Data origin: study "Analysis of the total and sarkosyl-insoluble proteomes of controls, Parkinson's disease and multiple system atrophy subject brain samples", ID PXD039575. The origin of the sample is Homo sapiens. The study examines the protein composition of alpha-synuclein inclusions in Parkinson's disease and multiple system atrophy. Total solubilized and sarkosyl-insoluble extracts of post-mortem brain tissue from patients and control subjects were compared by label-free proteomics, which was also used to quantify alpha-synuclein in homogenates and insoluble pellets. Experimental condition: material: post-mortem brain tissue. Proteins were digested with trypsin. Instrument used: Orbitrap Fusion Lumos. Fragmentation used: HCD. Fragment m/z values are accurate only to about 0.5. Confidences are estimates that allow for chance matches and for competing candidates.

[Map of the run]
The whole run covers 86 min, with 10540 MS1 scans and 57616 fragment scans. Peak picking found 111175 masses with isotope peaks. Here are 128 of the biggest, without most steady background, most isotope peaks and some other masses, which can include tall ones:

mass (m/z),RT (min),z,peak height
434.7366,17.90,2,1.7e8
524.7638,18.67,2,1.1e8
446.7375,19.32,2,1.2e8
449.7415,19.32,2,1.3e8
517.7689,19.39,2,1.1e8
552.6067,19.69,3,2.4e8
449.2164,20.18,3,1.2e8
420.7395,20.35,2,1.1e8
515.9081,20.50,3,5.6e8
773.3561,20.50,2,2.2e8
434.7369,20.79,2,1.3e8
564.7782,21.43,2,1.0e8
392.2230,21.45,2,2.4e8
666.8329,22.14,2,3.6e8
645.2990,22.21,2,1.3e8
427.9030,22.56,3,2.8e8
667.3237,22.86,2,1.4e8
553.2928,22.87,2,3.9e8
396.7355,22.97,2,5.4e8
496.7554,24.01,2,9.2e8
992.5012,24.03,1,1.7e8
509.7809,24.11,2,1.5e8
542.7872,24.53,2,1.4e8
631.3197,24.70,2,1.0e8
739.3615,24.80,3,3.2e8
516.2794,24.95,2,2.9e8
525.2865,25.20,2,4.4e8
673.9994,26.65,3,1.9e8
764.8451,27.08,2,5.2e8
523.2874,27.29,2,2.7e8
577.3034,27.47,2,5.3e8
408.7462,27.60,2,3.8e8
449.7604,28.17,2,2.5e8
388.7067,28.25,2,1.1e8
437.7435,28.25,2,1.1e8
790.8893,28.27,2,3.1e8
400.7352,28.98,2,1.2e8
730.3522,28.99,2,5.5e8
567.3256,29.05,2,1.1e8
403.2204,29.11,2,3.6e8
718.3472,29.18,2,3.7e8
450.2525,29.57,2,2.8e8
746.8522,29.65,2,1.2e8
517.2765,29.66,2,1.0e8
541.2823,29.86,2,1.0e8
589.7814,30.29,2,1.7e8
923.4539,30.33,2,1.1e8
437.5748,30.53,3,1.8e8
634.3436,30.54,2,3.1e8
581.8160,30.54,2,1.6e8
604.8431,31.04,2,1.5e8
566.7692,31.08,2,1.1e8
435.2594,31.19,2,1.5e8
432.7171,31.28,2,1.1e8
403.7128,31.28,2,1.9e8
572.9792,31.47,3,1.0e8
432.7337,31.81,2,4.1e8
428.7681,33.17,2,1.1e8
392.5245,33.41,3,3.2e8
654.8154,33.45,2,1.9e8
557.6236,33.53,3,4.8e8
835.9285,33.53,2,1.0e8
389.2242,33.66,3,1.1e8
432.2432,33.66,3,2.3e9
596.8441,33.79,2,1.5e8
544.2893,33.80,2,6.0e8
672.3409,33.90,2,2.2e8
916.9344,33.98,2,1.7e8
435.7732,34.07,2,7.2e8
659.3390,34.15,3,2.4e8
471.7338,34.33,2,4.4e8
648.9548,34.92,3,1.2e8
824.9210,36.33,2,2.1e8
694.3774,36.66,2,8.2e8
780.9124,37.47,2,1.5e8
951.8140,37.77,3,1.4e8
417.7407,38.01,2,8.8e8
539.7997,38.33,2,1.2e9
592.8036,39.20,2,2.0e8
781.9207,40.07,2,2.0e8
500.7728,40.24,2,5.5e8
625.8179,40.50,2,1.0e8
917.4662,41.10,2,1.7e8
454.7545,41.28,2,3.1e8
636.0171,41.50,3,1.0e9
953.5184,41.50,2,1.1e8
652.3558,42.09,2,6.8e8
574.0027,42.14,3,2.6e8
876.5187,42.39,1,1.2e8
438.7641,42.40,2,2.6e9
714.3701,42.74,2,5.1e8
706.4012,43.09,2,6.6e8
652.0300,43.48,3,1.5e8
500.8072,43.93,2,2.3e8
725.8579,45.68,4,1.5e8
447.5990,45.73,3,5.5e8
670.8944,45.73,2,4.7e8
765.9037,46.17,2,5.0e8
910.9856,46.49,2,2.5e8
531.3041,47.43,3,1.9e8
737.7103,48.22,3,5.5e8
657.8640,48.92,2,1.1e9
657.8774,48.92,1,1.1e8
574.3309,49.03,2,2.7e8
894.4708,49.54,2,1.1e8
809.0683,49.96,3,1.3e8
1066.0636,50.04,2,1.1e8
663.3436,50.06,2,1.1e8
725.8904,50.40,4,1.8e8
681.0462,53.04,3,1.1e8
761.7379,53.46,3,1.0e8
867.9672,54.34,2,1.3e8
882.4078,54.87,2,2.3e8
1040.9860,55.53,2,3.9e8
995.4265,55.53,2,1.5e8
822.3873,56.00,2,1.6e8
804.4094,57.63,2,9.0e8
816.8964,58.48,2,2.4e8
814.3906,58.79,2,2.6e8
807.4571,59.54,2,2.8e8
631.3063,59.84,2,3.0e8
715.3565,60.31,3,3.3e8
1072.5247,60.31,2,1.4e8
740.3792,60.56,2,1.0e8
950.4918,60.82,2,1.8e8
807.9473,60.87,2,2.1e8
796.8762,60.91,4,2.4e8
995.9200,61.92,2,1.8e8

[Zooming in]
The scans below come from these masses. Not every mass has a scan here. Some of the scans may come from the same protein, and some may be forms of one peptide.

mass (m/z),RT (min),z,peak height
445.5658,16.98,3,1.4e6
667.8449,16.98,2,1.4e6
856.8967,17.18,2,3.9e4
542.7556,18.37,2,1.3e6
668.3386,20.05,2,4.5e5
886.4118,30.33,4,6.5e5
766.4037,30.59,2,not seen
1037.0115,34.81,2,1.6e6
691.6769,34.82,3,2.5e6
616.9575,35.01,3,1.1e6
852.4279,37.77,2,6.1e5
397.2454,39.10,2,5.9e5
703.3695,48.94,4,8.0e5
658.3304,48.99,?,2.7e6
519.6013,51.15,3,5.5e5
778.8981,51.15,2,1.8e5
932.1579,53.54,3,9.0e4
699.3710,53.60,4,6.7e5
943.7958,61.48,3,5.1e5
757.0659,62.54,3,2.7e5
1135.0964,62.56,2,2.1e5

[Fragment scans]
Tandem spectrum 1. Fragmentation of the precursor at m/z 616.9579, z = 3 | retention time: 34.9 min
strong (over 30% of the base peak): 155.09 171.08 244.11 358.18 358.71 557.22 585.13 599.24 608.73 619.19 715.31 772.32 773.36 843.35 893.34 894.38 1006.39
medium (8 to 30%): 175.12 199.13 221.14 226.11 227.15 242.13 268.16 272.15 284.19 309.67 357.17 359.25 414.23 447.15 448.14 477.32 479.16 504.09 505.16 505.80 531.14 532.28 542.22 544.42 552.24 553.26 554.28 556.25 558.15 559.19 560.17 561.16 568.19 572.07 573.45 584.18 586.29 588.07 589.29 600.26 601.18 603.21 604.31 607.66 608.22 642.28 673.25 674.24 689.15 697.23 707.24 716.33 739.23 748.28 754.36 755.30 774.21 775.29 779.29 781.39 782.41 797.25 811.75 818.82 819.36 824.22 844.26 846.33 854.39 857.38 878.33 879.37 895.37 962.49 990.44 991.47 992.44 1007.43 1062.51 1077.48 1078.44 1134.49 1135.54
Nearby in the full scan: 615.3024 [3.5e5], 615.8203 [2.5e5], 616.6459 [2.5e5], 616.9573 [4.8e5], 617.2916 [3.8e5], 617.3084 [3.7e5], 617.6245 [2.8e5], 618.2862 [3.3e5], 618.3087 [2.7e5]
Explained peaks:
y(1) +R	175.12
y(4) +ESG	448.14
y(5) +G	505.16
y(7) +PP(ox)	715.31
y(7)++	358.18
y(8) +G	772.32
y(9) +A	843.35
y(13)++	604.31
b(2) +GP	155.09
b(3) +P(ox)	268.16
b(6) +GP(ox)M(ox)	585.13
b(7) +G	642.28
b(8) +P	739.23
b(10) +PG	893.34
b(10)++	447.15
b(11) +L	1006.39
b(12) +A	1077.48
b(13) +G	1134.49
y(8)-NH3	755.30
a(6)	557.22
y(7) 13C	716.33
y(8) 13C	773.36
y(9) 13C	844.26
b(10) 13C	894.38
b(13) 13C	1135.54
Proposed sequence: GPP(ox)GP(ox)M(ox)GPPGLAGPP(ox)GESGR
Confidence: speculative
Could also be: GPP(ox)GPM(ox)GPP(ox)GLAGPP(ox)GESGR (speculative); GP(ox)P(ox)GPM(ox)GPPGLAGPP(ox)GESGR (speculative)
The peaks do not settle the modification site.
From: Collagen alpha-1(I) chain (COL1A1, P02452), if the peptide is right

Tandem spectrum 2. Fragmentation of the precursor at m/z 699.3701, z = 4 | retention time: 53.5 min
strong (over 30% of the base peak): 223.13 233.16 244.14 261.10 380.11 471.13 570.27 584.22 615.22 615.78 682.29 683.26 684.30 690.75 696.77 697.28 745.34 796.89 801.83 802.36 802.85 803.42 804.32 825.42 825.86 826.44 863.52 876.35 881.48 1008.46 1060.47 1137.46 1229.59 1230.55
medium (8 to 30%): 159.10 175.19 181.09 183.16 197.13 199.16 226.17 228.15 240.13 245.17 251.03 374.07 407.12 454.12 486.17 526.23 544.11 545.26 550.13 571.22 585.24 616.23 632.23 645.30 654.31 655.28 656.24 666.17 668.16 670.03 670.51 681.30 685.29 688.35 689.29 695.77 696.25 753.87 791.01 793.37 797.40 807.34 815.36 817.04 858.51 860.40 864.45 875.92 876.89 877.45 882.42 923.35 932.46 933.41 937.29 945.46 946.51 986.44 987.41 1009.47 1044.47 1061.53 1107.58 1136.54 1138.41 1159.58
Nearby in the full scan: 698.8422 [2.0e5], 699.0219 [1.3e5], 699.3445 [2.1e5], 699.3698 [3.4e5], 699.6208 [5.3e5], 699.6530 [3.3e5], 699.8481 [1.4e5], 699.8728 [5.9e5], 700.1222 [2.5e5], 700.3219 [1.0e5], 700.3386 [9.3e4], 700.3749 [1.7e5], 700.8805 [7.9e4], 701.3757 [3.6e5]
Explained peaks:
y(2) +PK	244.14
y(3) +Y	407.12
y(4) +H	544.11
y(6) +PY	804.32
y(7) +K	932.46
y(10) +PTV	1229.59
y(12)++ +IY	753.87
y(13)++ +S	796.89
y(14)++ +G	825.86
y(15)++ +T	876.35
y(15)+++	584.22
y(17)++ +TY	1008.46
b(2) +VP	197.13
b(5) +IME	570.27
b(6) +L	683.26
b(8) +PT	881.48
b(12)++	645.30
y(4)-H2O	526.23
b(9) or b(19)++	1044.47
b(6) 13C	684.30
y(10) 13C	1230.55
Proposed sequence: VPIMELPTYTGSIYPTVKPYHYPK
Confidence: firm
From: A-type potassium channel modulatory protein DPP6 (DPP6, P42658)

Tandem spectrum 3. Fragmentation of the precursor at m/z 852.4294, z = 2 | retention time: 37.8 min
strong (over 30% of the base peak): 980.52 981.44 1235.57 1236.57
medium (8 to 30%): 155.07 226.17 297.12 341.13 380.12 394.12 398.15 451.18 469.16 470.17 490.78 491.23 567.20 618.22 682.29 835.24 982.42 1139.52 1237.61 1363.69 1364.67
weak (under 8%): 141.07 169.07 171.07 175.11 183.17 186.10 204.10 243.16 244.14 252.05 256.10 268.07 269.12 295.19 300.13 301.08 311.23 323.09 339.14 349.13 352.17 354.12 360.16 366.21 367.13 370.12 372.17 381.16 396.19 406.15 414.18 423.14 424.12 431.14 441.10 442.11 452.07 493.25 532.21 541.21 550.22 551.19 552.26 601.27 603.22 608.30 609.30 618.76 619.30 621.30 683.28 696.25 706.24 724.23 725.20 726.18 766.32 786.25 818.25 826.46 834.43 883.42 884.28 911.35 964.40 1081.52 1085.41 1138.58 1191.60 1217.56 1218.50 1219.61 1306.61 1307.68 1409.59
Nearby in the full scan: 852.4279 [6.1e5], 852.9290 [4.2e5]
Explained peaks:
y(1) +R	175.11
y(3) +GQ	360.16
y(4) +A	431.14
y(6) +GI	601.27
y(8) +PQ	826.46
y(9) +G	883.42
y(10) +P	980.52
y(10)++	491.23
y(11) +T	1081.52
y(12) +G	1138.58
y(13) +P	1235.57
y(13)++	618.22
y(14) +A	1306.61
y(15) +G	1363.69
y(15)++	682.29
b(4)	341.13
b(5) +G	398.15
b(6) +A	469.16
b(9) +PGT	724.23
y(4)-NH3	414.18
y(13)-H2O	1217.56
b(2)-H2O	155.07
b(3)-H2O	252.05
b(4)-H2O	323.09
b(5)-H2O	380.12
b(6)-H2O	451.18
b(9)-H2O	706.24
b(13)-H2O	1085.41
a(5)	370.12
a(6)	441.10
b(6)-H2O 13C	452.07
b(6) 13C	470.17
b(9) 13C	725.20
y(9) 13C	884.28
y(10) 13C	981.44
y(13) 13C	1236.57
y(14) 13C	1307.68
y(15) 13C	1364.67
Proposed sequence: DGPAGAPGTPGPQGIAGQR
Confidence: firm
From: Collagen alpha-1(I) chain (COL1A1, P02452)

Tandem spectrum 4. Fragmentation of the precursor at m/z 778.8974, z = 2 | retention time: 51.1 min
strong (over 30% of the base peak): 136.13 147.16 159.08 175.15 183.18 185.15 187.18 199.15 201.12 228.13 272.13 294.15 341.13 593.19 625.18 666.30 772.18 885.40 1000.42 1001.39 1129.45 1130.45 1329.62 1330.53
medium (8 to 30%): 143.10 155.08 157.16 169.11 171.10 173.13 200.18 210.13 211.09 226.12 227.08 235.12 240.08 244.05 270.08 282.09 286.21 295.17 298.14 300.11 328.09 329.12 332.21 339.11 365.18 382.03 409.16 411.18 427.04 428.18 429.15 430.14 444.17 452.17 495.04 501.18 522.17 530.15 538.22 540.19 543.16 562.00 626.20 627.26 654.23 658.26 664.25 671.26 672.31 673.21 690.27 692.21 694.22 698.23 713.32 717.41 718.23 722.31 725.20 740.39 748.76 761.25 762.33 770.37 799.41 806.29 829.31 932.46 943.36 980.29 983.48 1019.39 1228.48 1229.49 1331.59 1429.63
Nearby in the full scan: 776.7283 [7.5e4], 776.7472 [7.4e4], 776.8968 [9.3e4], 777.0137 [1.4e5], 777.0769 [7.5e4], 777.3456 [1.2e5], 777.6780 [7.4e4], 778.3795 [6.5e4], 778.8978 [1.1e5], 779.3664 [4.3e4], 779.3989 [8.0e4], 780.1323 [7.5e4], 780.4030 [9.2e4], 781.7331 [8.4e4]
Explained peaks:
y(1) +K	147.16
y(2) +F	294.15
y(3) +D	409.16
y(4) +E	538.22
y(5) +S	625.18
y(6) +F	772.18
y(7) +L	885.40
y(8) +D	1000.42
y(9) +E	1129.45
y(10) +V	1228.48
y(11) +T	1329.62
b(2) +KV	228.13
b(3) +T	329.12
b(6) +VED	672.31
b(8) +LF	932.46
b(2)-H2O	210.13
b(2)-NH3	211.09
b(4)-NH3	411.18
b(5)-NH3	540.19
b(6)-H2O	654.23
y(5) 13C	626.20
y(11) 13C	1330.53
Proposed sequence: KVTVEDLFSEDFK
Confidence: firm
From: A-type potassium channel modulatory protein DPP6 (DPP6, P42658)

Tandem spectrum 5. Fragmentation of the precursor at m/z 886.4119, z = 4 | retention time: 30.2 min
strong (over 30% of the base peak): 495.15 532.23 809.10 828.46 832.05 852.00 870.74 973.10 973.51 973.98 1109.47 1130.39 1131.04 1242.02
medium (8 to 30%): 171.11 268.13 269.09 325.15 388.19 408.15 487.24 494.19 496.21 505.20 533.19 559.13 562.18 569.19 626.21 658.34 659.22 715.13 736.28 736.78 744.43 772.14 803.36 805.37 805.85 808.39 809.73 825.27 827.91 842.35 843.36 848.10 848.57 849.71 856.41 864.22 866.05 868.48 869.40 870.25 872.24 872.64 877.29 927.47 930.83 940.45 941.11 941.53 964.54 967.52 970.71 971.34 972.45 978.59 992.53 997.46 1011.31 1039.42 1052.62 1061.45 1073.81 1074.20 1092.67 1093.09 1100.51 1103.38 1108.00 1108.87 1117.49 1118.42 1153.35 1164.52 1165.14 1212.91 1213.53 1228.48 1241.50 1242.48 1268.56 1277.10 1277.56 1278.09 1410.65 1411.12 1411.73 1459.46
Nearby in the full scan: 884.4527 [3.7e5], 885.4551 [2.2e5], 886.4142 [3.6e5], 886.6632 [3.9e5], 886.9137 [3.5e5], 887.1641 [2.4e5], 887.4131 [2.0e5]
Explained peaks:
y(4)	388.19
y(6) +GS	532.23
y(8) +RD	803.36
y(10) +P(ox)G	973.51
y(12) +GS	1117.49
y(21)++	971.34
y(24)++ +GES	1108.00
y(25)++ +P(ox)	1164.52
y(26)+++ +P	809.10
y(27)++ +G	1241.50
y(27)+++	828.46
y(28)+++ +A	852.00
y(31)++ +PGL	1410.65
y(32)++ +P	1459.46
y(37)+++	1130.39
b(3) +GPP(ox)	268.13
b(4) +G	325.15
b(6) +PM(ox)	569.19
b(7) +G	626.21
b(10) +PPG	877.29
b(12) +LA	1061.45
b(13) +G	1118.42
b(37)+++	1109.47
y(9)-H2O	842.35
y(9)-NH3	843.36
b(13)-H2O or y(12)-NH3	1100.51
b(27)++ or y(26)++	1213.53
y(6) 13C	533.19
Proposed sequence: GPP(ox)GPM(ox)GPPGLAGPP(ox)GESGREGAPGAEGSP(ox)GRDGSP(ox)GAK
Confidence: tentative
Could also be: GP(ox)PGPM(ox)GPPGLAGPP(ox)GESGREGAPGAEGSP(ox)GRDGSP(ox)GAK (speculative); GP(ox)P(ox)GPMGPPGLAGPP(ox)GESGREGAPGAEGSP(ox)GRDGSP(ox)GAK (speculative); GP(ox)PGPM(ox)GPPGLAGPPGESGREGAP(ox)GAEGSP(ox)GRDGSP(ox)GAK (speculative)
The peaks do not settle the modification site.
From: Collagen alpha-1(I) chain (COL1A1, P02452), if the peptide is right

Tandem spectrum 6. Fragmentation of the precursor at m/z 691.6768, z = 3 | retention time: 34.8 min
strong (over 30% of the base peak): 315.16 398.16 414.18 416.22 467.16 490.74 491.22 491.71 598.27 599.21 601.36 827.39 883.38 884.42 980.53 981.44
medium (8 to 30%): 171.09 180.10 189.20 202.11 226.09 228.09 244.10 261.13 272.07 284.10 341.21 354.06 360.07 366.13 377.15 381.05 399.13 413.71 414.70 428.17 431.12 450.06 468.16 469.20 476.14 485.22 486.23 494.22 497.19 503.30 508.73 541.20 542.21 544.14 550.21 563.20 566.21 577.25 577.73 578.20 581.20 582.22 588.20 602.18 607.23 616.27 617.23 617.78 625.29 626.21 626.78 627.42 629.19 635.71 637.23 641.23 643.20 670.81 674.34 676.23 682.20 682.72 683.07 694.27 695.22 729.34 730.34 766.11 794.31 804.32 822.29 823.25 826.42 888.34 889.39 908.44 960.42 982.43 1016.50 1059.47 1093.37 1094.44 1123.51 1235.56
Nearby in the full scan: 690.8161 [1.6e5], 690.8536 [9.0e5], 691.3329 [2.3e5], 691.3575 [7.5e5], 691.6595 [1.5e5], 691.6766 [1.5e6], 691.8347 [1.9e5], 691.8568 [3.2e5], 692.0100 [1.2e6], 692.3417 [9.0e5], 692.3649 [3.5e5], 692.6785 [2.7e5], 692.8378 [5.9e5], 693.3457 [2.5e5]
Relative to scan 3, the neutral mass is about 369.16 Da heavier. Shared peaks include scan 3's y(3), y(4), y(6), y(8), y(9), y(10), y(10)++ and y(13). Shifted by that mass: that scan's b(9) to 1093.37 (b(14) here), y(1) to 544.14 (y(5) here).
Explained peaks:
y(3) +GQR	360.07
y(4) +A	431.12
y(5) +I	544.14
y(6) +G	601.36
y(7) +Q	729.34
y(8) +P	826.42
y(9) +G	883.38
y(10) +P	980.53
y(10)++	490.74
y(13) +PGT	1235.56
b(6)	485.22
b(14)	1093.37
b(6)-H2O	467.16
y(4)-NH3 or y(8)++	414.18
y(6) 13C	602.18
y(10) 13C	981.44
b(14) 13C	1094.44
Proposed sequence: GSPGADGPAGAPGTPGPQGIAGQR
Confidence: firm
From: Collagen alpha-1(I) chain (COL1A1, P02452)

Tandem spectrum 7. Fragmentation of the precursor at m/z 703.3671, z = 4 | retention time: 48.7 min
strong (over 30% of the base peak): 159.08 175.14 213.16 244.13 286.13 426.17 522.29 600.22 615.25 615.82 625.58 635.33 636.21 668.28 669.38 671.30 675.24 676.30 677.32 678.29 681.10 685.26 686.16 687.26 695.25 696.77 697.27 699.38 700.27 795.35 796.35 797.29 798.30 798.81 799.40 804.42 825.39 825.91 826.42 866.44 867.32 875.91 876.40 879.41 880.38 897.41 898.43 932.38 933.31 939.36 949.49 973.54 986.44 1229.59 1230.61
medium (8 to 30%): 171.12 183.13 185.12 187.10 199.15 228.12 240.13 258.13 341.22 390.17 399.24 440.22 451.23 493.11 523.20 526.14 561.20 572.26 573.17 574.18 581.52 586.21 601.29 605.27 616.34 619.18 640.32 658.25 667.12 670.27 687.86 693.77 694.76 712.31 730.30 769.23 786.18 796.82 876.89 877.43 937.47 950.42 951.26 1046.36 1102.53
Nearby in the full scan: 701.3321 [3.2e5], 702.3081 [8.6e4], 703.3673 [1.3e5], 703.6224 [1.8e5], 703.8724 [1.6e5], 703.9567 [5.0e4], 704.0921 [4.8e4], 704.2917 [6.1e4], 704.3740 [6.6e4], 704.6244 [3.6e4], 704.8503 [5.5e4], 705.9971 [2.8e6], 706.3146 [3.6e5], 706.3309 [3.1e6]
Relative to scan 2, this peptide measures about 15.99 Da heavier. The peaks in common include that scan's y(2), y(6), y(7), y(10), y(13)++, y(14)++ and y(15)++. Moved by the same mass: that scan's b(5) to 586.21, b(8) to 897.41.
Explained peaks:
y(2) +PK	244.13
y(6)	804.42
y(7) +K	932.38
y(10) +PTV	1229.59
y(13)++ +SIY	797.29
y(14)++ +G	825.39
y(15)++ +T	876.40
b(5)	586.21
b(8) +LPT	897.41
y(3)-NH3	390.17
b(8)-H2O	879.41
b(8)-H2O 13C	880.38
b(8) 13C	898.43
y(7) 13C	933.31
y(10) 13C	1230.61
Proposed sequence: VPIM(ox)ELPTYTGSIYPTVKPYHYPK
Confidence: firm
From: A-type potassium channel modulatory protein DPP6 (DPP6, P42658)

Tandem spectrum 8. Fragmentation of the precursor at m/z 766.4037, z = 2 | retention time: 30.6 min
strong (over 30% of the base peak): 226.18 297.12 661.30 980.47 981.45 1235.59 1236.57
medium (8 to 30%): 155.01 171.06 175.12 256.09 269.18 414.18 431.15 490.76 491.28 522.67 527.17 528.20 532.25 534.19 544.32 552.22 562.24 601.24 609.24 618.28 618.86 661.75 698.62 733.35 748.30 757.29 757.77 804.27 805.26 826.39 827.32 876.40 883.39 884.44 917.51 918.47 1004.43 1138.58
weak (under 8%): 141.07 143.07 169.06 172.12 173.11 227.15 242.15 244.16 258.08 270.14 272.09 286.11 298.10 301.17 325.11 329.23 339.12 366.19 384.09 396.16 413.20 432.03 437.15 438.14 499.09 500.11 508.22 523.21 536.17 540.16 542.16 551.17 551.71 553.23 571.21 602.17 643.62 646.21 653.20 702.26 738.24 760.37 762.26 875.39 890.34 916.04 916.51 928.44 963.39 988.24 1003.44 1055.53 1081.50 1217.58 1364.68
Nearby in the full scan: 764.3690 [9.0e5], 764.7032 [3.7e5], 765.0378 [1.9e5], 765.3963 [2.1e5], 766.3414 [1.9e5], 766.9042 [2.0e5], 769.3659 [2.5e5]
Relative to scan 3, this peptide measures about 172.05 Da lighter. The peaks in common include that scan's y(8), y(9), y(10), y(10)++, y(11), y(12), y(13) and y(13)++. Moved by the same mass: scan 3's b(4) to 169.06 (b(2) here), b(5) to 226.18 (b(3) here), b(6) to 297.12 (b(4) here), b(9) to 552.22 (b(7) here).
Explained peaks:
y(1) +R	175.12
y(4) +AGQ	431.15
y(5) +I	544.32
y(6) +G	601.24
y(8) +PQ	826.39
y(9) +G	883.39
y(10) +P	980.47
y(10)++	490.76
y(11) +T	1081.50
y(12) +G	1138.58
y(13) +P	1235.59
y(13)++	618.28
b(2) +PA	169.06
b(3) +G	226.18
b(4) +A	297.12
b(7) +PGT	552.22
y(2)-NH3	286.11
y(4)-H2O	413.20
y(5)-NH3	527.17
y(10)-NH3	963.39
y(11)-H2O++	532.25
y(13)-H2O	1217.58
y(13)-H2O++	609.24
b(7)-H2O	534.19
a(2)	141.07
a(4)	269.18
a(5)	366.19
y(4)-NH3 or y(8)++	414.18
parent-H2O++	757.29
y(8) 13C	827.32
y(9) 13C	884.44
y(10) 13C	981.45
y(13) 13C	1236.57
Proposed sequence: PAGAPGTPGPQGIAGQR
Confidence: firm
From: Collagen alpha-1(I) chain (COL1A1, P02452)

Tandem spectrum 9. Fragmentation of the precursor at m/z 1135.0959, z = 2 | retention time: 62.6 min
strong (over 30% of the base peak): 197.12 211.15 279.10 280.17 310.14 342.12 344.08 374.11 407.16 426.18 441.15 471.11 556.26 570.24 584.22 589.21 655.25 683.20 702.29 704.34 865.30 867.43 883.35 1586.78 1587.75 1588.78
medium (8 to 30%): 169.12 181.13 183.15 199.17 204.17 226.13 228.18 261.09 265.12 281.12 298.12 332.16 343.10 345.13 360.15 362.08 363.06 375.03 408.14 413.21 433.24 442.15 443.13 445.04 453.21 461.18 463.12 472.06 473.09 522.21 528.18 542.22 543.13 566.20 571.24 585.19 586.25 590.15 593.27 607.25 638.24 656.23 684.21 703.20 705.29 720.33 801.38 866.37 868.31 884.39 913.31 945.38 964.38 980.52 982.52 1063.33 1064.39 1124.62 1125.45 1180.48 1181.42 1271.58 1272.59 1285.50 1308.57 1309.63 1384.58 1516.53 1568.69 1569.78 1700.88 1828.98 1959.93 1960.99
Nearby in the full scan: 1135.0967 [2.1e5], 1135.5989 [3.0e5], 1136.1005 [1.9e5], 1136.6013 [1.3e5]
Against scan 2, this peptide measures about 525.27 Da lighter. Recurring here: scan 2's b(2), b(5) and b(6). Shifted by that mass: scan 2's y(6) to 279.10 (y(2) here), y(7) to 407.16 (y(3) here), y(10) to 704.34 (y(6) here).
Explained peaks:
y(2) +PY	279.10
y(3) +K	407.16
y(5) +TV	607.25
y(6) +P	704.34
y(7) +Y	867.43
y(8) +I	980.52
y(10) +GS	1124.62
y(14)	1586.78
y(16) +EL	1828.98
y(17) +M	1959.93
b(2) +VP	197.12
b(3) +I	310.14
b(4) +M	441.15
b(5) +E	570.24
b(6) +L	683.20
y(2)-H2O	261.09
b(12)-H2O	1271.58
b(13)-H2O	1384.58
a(2)	169.12
a(4)	413.21
a(5)	542.22
y(3) 13C	408.14
b(4) 13C	442.15
b(5) 13C	571.24
b(6) 13C	684.21
y(6) 13C	705.29
y(7) 13C	868.31
b(12)-H2O 13C	1272.59
y(14) 13C	1587.75
y(17) 13C	1960.99
Proposed sequence: VPIMELPTYTGSIYPTVKPY
Confidence: firm
From: A-type potassium channel modulatory protein DPP6 (DPP6, P42658)

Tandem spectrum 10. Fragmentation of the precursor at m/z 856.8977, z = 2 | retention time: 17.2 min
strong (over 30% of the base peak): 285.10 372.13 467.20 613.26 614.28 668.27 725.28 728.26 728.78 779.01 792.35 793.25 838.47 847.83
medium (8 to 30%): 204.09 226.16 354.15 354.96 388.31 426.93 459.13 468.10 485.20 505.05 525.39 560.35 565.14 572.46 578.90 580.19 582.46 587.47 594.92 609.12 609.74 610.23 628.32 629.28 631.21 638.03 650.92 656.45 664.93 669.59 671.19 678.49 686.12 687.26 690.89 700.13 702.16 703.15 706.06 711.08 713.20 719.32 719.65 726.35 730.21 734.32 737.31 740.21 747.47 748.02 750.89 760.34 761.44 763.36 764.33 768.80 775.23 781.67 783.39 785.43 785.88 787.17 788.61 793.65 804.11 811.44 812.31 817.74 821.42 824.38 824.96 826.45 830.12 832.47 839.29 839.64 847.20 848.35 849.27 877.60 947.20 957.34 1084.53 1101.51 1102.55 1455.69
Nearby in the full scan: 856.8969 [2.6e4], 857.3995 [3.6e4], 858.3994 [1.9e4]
Explained peaks:
y(4)	372.13
y(5) +S	459.13
y(7) +DG	631.21
y(10) +P(ox)GR	957.34
y(12) +GS	1101.51
y(16)	1455.69
y(16)++	728.26
y(18)++ +GA	792.35
y(4)-H2O	354.15
y(7)-H2O	613.26
y(9)-H2O	826.45
y(12)-NH3	1084.53
parent-H2O++	847.83
y(12) 13C	1102.55
Proposed sequence: EGAPGAEGSP(ox)GRDGSPGAK
Confidence: fair
From: Collagen alpha-1(I) chain (COL1A1, P02452), if the peptide is right

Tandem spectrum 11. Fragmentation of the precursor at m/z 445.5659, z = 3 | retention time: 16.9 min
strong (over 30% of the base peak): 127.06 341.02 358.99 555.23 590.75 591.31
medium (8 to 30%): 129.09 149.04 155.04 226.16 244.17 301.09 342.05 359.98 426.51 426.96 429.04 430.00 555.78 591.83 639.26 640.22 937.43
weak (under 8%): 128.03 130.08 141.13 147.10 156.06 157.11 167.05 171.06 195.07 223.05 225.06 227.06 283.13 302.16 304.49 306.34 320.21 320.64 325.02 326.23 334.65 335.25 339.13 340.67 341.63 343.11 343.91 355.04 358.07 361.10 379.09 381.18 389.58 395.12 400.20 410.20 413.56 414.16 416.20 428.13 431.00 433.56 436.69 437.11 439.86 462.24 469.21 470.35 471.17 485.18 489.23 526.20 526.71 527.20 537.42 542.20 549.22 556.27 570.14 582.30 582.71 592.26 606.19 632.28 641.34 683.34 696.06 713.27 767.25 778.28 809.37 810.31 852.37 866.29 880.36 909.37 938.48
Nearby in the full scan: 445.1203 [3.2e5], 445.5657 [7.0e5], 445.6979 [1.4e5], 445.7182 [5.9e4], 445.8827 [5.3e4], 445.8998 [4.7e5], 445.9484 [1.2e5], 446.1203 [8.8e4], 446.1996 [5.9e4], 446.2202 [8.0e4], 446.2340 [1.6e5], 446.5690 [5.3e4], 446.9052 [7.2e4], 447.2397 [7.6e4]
Explained peaks:
y(1) +K	147.10
y(2) +P	244.17
y(3) +G	301.09
y(5) +PA	469.21
y(6) +G	526.20
y(10)++	462.24
y(12)++ +GE	555.23
y(13)++ +A	590.75
y(14)++ +P	639.26
y(14)+++	426.51
b(2) +GP	155.04
b(9)	809.37
b(10) +G	866.29
y(1)-H2O	129.09
a(2)	127.06
b(3) or y(2)-H2O	226.16
y(5) 13C	470.35
Proposed sequence: GPAGERGSPGPAGPK
Confidence: firm
From: Collagen alpha-1(I) chain (COL1A1, P02452)

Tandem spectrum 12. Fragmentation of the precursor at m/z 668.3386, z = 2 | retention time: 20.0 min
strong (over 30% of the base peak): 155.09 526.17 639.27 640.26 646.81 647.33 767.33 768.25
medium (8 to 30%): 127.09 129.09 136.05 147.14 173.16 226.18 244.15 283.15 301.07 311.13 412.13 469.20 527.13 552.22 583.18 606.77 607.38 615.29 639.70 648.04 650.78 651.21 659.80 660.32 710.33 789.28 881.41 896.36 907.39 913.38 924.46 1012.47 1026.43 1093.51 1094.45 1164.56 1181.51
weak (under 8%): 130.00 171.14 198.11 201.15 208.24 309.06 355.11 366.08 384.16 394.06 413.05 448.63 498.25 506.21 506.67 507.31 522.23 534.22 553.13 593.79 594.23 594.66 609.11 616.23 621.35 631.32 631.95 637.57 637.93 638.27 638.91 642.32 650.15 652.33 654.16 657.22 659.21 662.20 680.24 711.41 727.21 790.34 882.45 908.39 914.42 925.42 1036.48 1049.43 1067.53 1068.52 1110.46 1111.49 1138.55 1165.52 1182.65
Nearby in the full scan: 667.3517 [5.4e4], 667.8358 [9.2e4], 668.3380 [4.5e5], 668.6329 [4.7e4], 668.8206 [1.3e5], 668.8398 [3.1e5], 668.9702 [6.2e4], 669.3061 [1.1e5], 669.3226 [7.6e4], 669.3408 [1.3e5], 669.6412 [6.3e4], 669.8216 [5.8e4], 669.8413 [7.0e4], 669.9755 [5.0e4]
Against scan 11, this peptide measures about 0.99 Da heavier. Recurring here: that scan's b(2), y(1), y(2), y(3), y(5), y(6) and y(14)++.
Explained peaks:
y(1) +K	147.14
y(2) +P	244.15
y(3) +G	301.07
y(5) +PA	469.20
y(6) +G	526.17
y(8) +SP	710.33
y(9) +G	767.33
y(10) +R(cit)	924.46
y(12) +GE	1110.46
y(13) +A	1181.51
y(14)++ +P	639.70
b(2) +GP	155.09
b(4) +AG	283.15
b(5) +E	412.13
y(1)-H2O	129.09
y(4)-NH3	355.11
y(10)-NH3	907.39
y(11)-NH3	1036.48
y(12)-NH3	1093.51
y(13)-NH3	1164.56
b(5)-H2O	394.06
b(6)-NH3	552.22
a(2)	127.09
a(3)	198.11
b(3) or y(2)-H2O	226.18
b(5) 13C	413.05
y(6) 13C	527.13
b(6)-NH3 13C	553.13
y(8) 13C	711.41
y(9) 13C	768.25
y(10)-NH3 13C	908.39
y(10) 13C	925.42
y(12)-NH3 13C	1094.45
y(12) 13C	1111.49
y(13)-NH3 13C	1165.52
y(13) 13C	1182.65
Proposed sequence: GPAGER(cit)GSPGPAGPK
Confidence: good
From: Collagen alpha-1(I) chain (COL1A1, P02452)

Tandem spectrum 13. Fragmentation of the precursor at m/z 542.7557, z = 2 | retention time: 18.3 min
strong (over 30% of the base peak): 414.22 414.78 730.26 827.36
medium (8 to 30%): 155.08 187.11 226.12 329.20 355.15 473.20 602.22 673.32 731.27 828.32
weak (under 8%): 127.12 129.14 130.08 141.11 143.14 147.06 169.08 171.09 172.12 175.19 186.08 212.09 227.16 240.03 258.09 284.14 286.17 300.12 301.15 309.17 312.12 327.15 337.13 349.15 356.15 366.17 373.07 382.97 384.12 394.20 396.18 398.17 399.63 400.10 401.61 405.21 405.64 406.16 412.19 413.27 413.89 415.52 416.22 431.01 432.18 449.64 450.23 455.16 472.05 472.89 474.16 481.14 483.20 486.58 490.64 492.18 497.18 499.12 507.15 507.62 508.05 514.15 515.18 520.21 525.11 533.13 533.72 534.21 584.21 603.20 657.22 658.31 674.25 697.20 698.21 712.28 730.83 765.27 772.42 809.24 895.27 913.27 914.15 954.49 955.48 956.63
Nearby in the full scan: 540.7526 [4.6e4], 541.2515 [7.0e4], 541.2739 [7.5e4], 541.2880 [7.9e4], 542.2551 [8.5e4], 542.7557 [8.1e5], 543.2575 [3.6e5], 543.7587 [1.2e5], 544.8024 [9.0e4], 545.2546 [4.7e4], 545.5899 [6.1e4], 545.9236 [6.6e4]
Explained peaks:
y(1) +R	175.19
y(3) +PG	329.20
y(4) +S	416.22
y(5) +G	473.20
y(6) +E	602.22
y(7) +A	673.32
y(8) +G	730.26
y(9) +P	827.36
y(9)++	414.22
b(2) +EG	187.11
b(3) +A	258.09
b(4) +P	355.15
y(3)-NH3	312.12
b(2)-H2O	169.08
b(3)-H2O	240.03
b(5)-H2O	394.20
a(4)	327.15
b(4) 13C	356.15
y(5) 13C	474.16
y(6) 13C	603.20
y(7) 13C	674.25
y(9) 13C	828.32
Proposed sequence: EGAPGAEGSPGR
Confidence: firm
From: Collagen alpha-1(I) chain (COL1A1, P02452)

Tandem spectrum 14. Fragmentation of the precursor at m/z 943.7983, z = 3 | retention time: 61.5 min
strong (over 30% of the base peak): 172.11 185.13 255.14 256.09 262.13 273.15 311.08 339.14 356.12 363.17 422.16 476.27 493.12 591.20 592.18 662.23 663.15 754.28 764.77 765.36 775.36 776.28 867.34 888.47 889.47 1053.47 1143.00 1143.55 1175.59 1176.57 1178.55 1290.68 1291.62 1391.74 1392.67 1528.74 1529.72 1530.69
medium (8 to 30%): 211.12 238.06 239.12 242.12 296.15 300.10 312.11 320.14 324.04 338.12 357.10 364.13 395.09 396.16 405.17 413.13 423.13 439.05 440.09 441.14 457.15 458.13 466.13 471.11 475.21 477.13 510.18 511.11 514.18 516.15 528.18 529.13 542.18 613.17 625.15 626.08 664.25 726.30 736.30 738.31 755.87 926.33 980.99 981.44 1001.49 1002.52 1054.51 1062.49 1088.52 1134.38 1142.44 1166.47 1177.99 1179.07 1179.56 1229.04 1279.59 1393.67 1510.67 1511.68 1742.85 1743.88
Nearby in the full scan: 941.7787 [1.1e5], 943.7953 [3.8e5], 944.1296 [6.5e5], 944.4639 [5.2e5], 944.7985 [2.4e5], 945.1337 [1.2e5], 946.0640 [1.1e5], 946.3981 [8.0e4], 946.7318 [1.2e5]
Explained peaks:
y(2) +DK	262.13
y(3) +T	363.17
y(4) +I	476.27
y(5) +D	591.20
y(5)++	296.15
y(6) +A	662.23
y(7) +L	775.36
y(8) +L	888.47
y(9) +L	1001.49
y(10) +S	1088.52
y(11) +S	1175.59
y(12) +D	1290.68
y(13) +T	1391.74
y(14) +H	1528.74
y(14)++	764.77
y(16) +TI	1742.85
y(18)++ +FA	980.99
y(19)++ +Y	1062.49
y(20)++ +C(cam)	1143.00
y(21)++ +A	1178.55
y(22)++ +T	1229.04
y(23)++ +T	1279.59
b(2) +NG	172.11
b(3) +T	273.15
b(5) +TT	475.21
b(3)-H2O	255.14
b(4)-H2O	356.12
b(5)-H2O	457.15
b(6)-H2O	528.18
y(3) 13C	364.13
y(4) 13C	477.13
y(5) 13C	592.18
y(6) 13C	663.15
y(7) 13C	776.28
y(9) 13C	1002.52
y(11) 13C	1176.57
y(12) 13C	1291.62
y(13) 13C	1392.67
y(14) 13C	1529.72
y(16) 13C	1743.88
Proposed sequence: NGTTTAC(cam)YFATIHTDSSLLLADITDK
Confidence: firm
From: Guanine deaminase (GDA, Q9Y2T3)

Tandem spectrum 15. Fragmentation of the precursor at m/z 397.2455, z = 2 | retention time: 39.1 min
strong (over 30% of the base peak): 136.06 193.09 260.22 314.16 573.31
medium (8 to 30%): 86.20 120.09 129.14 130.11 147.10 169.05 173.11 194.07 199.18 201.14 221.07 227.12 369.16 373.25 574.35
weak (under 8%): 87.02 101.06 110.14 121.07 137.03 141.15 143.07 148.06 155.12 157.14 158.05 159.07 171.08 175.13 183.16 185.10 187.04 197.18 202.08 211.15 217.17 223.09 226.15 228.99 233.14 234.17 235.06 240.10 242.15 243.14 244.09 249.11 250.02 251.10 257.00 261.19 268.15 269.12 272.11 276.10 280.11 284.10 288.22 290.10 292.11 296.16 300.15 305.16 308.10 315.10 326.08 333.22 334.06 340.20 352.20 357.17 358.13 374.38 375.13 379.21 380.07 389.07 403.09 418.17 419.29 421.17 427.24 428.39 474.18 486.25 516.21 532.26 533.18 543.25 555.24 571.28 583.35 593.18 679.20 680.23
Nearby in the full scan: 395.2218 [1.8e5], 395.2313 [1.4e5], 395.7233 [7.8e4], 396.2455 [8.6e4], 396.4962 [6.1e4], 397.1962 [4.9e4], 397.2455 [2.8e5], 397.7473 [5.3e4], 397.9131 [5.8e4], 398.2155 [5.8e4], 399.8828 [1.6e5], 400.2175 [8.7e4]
Explained peaks:
y(1) +K	147.10
y(2) +I	260.22
y(3) +I	373.25
y(5) +SL	573.31
b(2) +GY	221.07
b(3) +S	308.10
b(4) +L	421.17
y(1)-H2O	129.14
b(3)-H2O	290.10
a(2)	193.09
a(3)	280.11
Imm-L/I	86.20
Imm-Y	136.06
y(3) 13C	374.38
y(5) 13C	574.35
Proposed sequence: GYSLIIK
Confidence: firm
From: Vascular endothelial growth factor receptor 1 (FLT1, P17948)

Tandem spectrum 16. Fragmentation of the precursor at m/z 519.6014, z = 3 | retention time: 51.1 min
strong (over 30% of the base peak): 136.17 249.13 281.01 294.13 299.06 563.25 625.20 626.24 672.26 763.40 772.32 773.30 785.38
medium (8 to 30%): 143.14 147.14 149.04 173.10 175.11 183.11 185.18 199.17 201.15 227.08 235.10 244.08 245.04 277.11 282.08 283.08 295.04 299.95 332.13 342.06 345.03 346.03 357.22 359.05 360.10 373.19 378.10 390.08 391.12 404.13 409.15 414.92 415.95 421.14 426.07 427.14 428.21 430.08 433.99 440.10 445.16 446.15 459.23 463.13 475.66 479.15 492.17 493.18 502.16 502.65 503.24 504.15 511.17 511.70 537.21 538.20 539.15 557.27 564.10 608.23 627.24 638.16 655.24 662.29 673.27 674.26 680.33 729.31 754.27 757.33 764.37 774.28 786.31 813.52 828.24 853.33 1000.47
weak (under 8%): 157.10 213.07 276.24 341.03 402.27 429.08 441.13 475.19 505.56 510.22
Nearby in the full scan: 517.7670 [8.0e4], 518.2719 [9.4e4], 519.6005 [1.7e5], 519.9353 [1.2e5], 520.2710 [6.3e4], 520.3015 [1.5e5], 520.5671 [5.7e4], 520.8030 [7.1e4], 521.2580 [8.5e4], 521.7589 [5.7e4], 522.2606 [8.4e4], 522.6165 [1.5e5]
Same neutral mass as scan 4, at another charge and at about the same time. The peaks in common include that scan's b(6), y(1), y(2), y(3), y(4), y(5), y(6) and y(8).
Explained peaks:
y(1) +K	147.14
y(2) +F	294.13
y(3) +D	409.15
y(4) +E	538.20
y(5) +S	625.20
y(6) +F	772.32
y(8) +DL	1000.47
b(4)	428.21
b(5) +E	557.27
b(6) +D	672.26
b(7) +L	785.38
b(9)++ +FS	510.22
y(2)-H2O	276.24
y(2)-NH3	277.11
y(3)-H2O	391.12
y(5)-NH3	608.23
y(5) 13C	626.24
b(6) 13C	673.27
y(6) 13C	773.30
b(7) 13C	786.31
Proposed sequence: KVTVEDLFSEDFK
Confidence: firm
From: A-type potassium channel modulatory protein DPP6 (DPP6, P42658)

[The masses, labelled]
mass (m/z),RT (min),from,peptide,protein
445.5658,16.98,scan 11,GPAGERGSPGPAGPK,COL1A1
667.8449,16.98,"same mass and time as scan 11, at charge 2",GPAGERGSPGPAGPK,COL1A1
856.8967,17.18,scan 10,EGAPGAEGSP(ox)GRDGSPGAK (uncertain),"COL1A1, if the peptide is right"
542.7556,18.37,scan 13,EGAPGAEGSPGR,COL1A1
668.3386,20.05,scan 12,GPAGER(cit)GSPGPAGPK,COL1A1
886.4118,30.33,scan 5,GPP(ox)GPM(ox)GPPGLAGPP(ox)GESGREGAPGAEGSP(ox)GRDGSP(ox)GAK (only a guess),"COL1A1, if the peptide is right"
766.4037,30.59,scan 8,PAGAPGTPGPQGIAGQR,COL1A1
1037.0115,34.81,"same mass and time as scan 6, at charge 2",GSPGADGPAGAPGTPGPQGIAGQR,COL1A1
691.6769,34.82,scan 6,GSPGADGPAGAPGTPGPQGIAGQR,COL1A1
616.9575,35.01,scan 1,GPP(ox)GP(ox)M(ox)GPPGLAGPP(ox)GESGR (only a guess),"COL1A1, if the peptide is right"
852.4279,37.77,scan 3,DGPAGAPGTPGPQGIAGQR,COL1A1
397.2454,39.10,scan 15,GYSLIIK,FLT1
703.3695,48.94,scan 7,VPIM(ox)ELPTYTGSIYPTVKPYHYPK,DPP6
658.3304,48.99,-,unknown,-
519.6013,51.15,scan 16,KVTVEDLFSEDFK,DPP6
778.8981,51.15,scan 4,KVTVEDLFSEDFK,DPP6
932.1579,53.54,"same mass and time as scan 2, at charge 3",VPIMELPTYTGSIYPTVKPYHYPK,DPP6
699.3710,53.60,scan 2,VPIMELPTYTGSIYPTVKPYHYPK,DPP6
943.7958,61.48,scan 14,NGTTTAC(cam)YFATIHTDSSLLLADITDK,GDA
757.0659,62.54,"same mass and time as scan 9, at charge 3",VPIMELPTYTGSIYPTVKPY,DPP6
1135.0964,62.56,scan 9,VPIMELPTYTGSIYPTVKPY,DPP6

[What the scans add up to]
- Scans 2, 4, 7, 9 and 16: 3 peptides of A-type potassium channel modulatory protein DPP6 (DPP6, P42658). These scans cover residues 130-142 and 323-346 of its 865 residues.
- Scans 3, 6, 8, 11, 12 and 13: 5 peptides of Collagen alpha-1(I) chain (COL1A1, P02452). These scans cover residues 506-520, 935-958 and 1015-1026 of its 1464 residues. Scans 1, 5 and 10 may belong here too.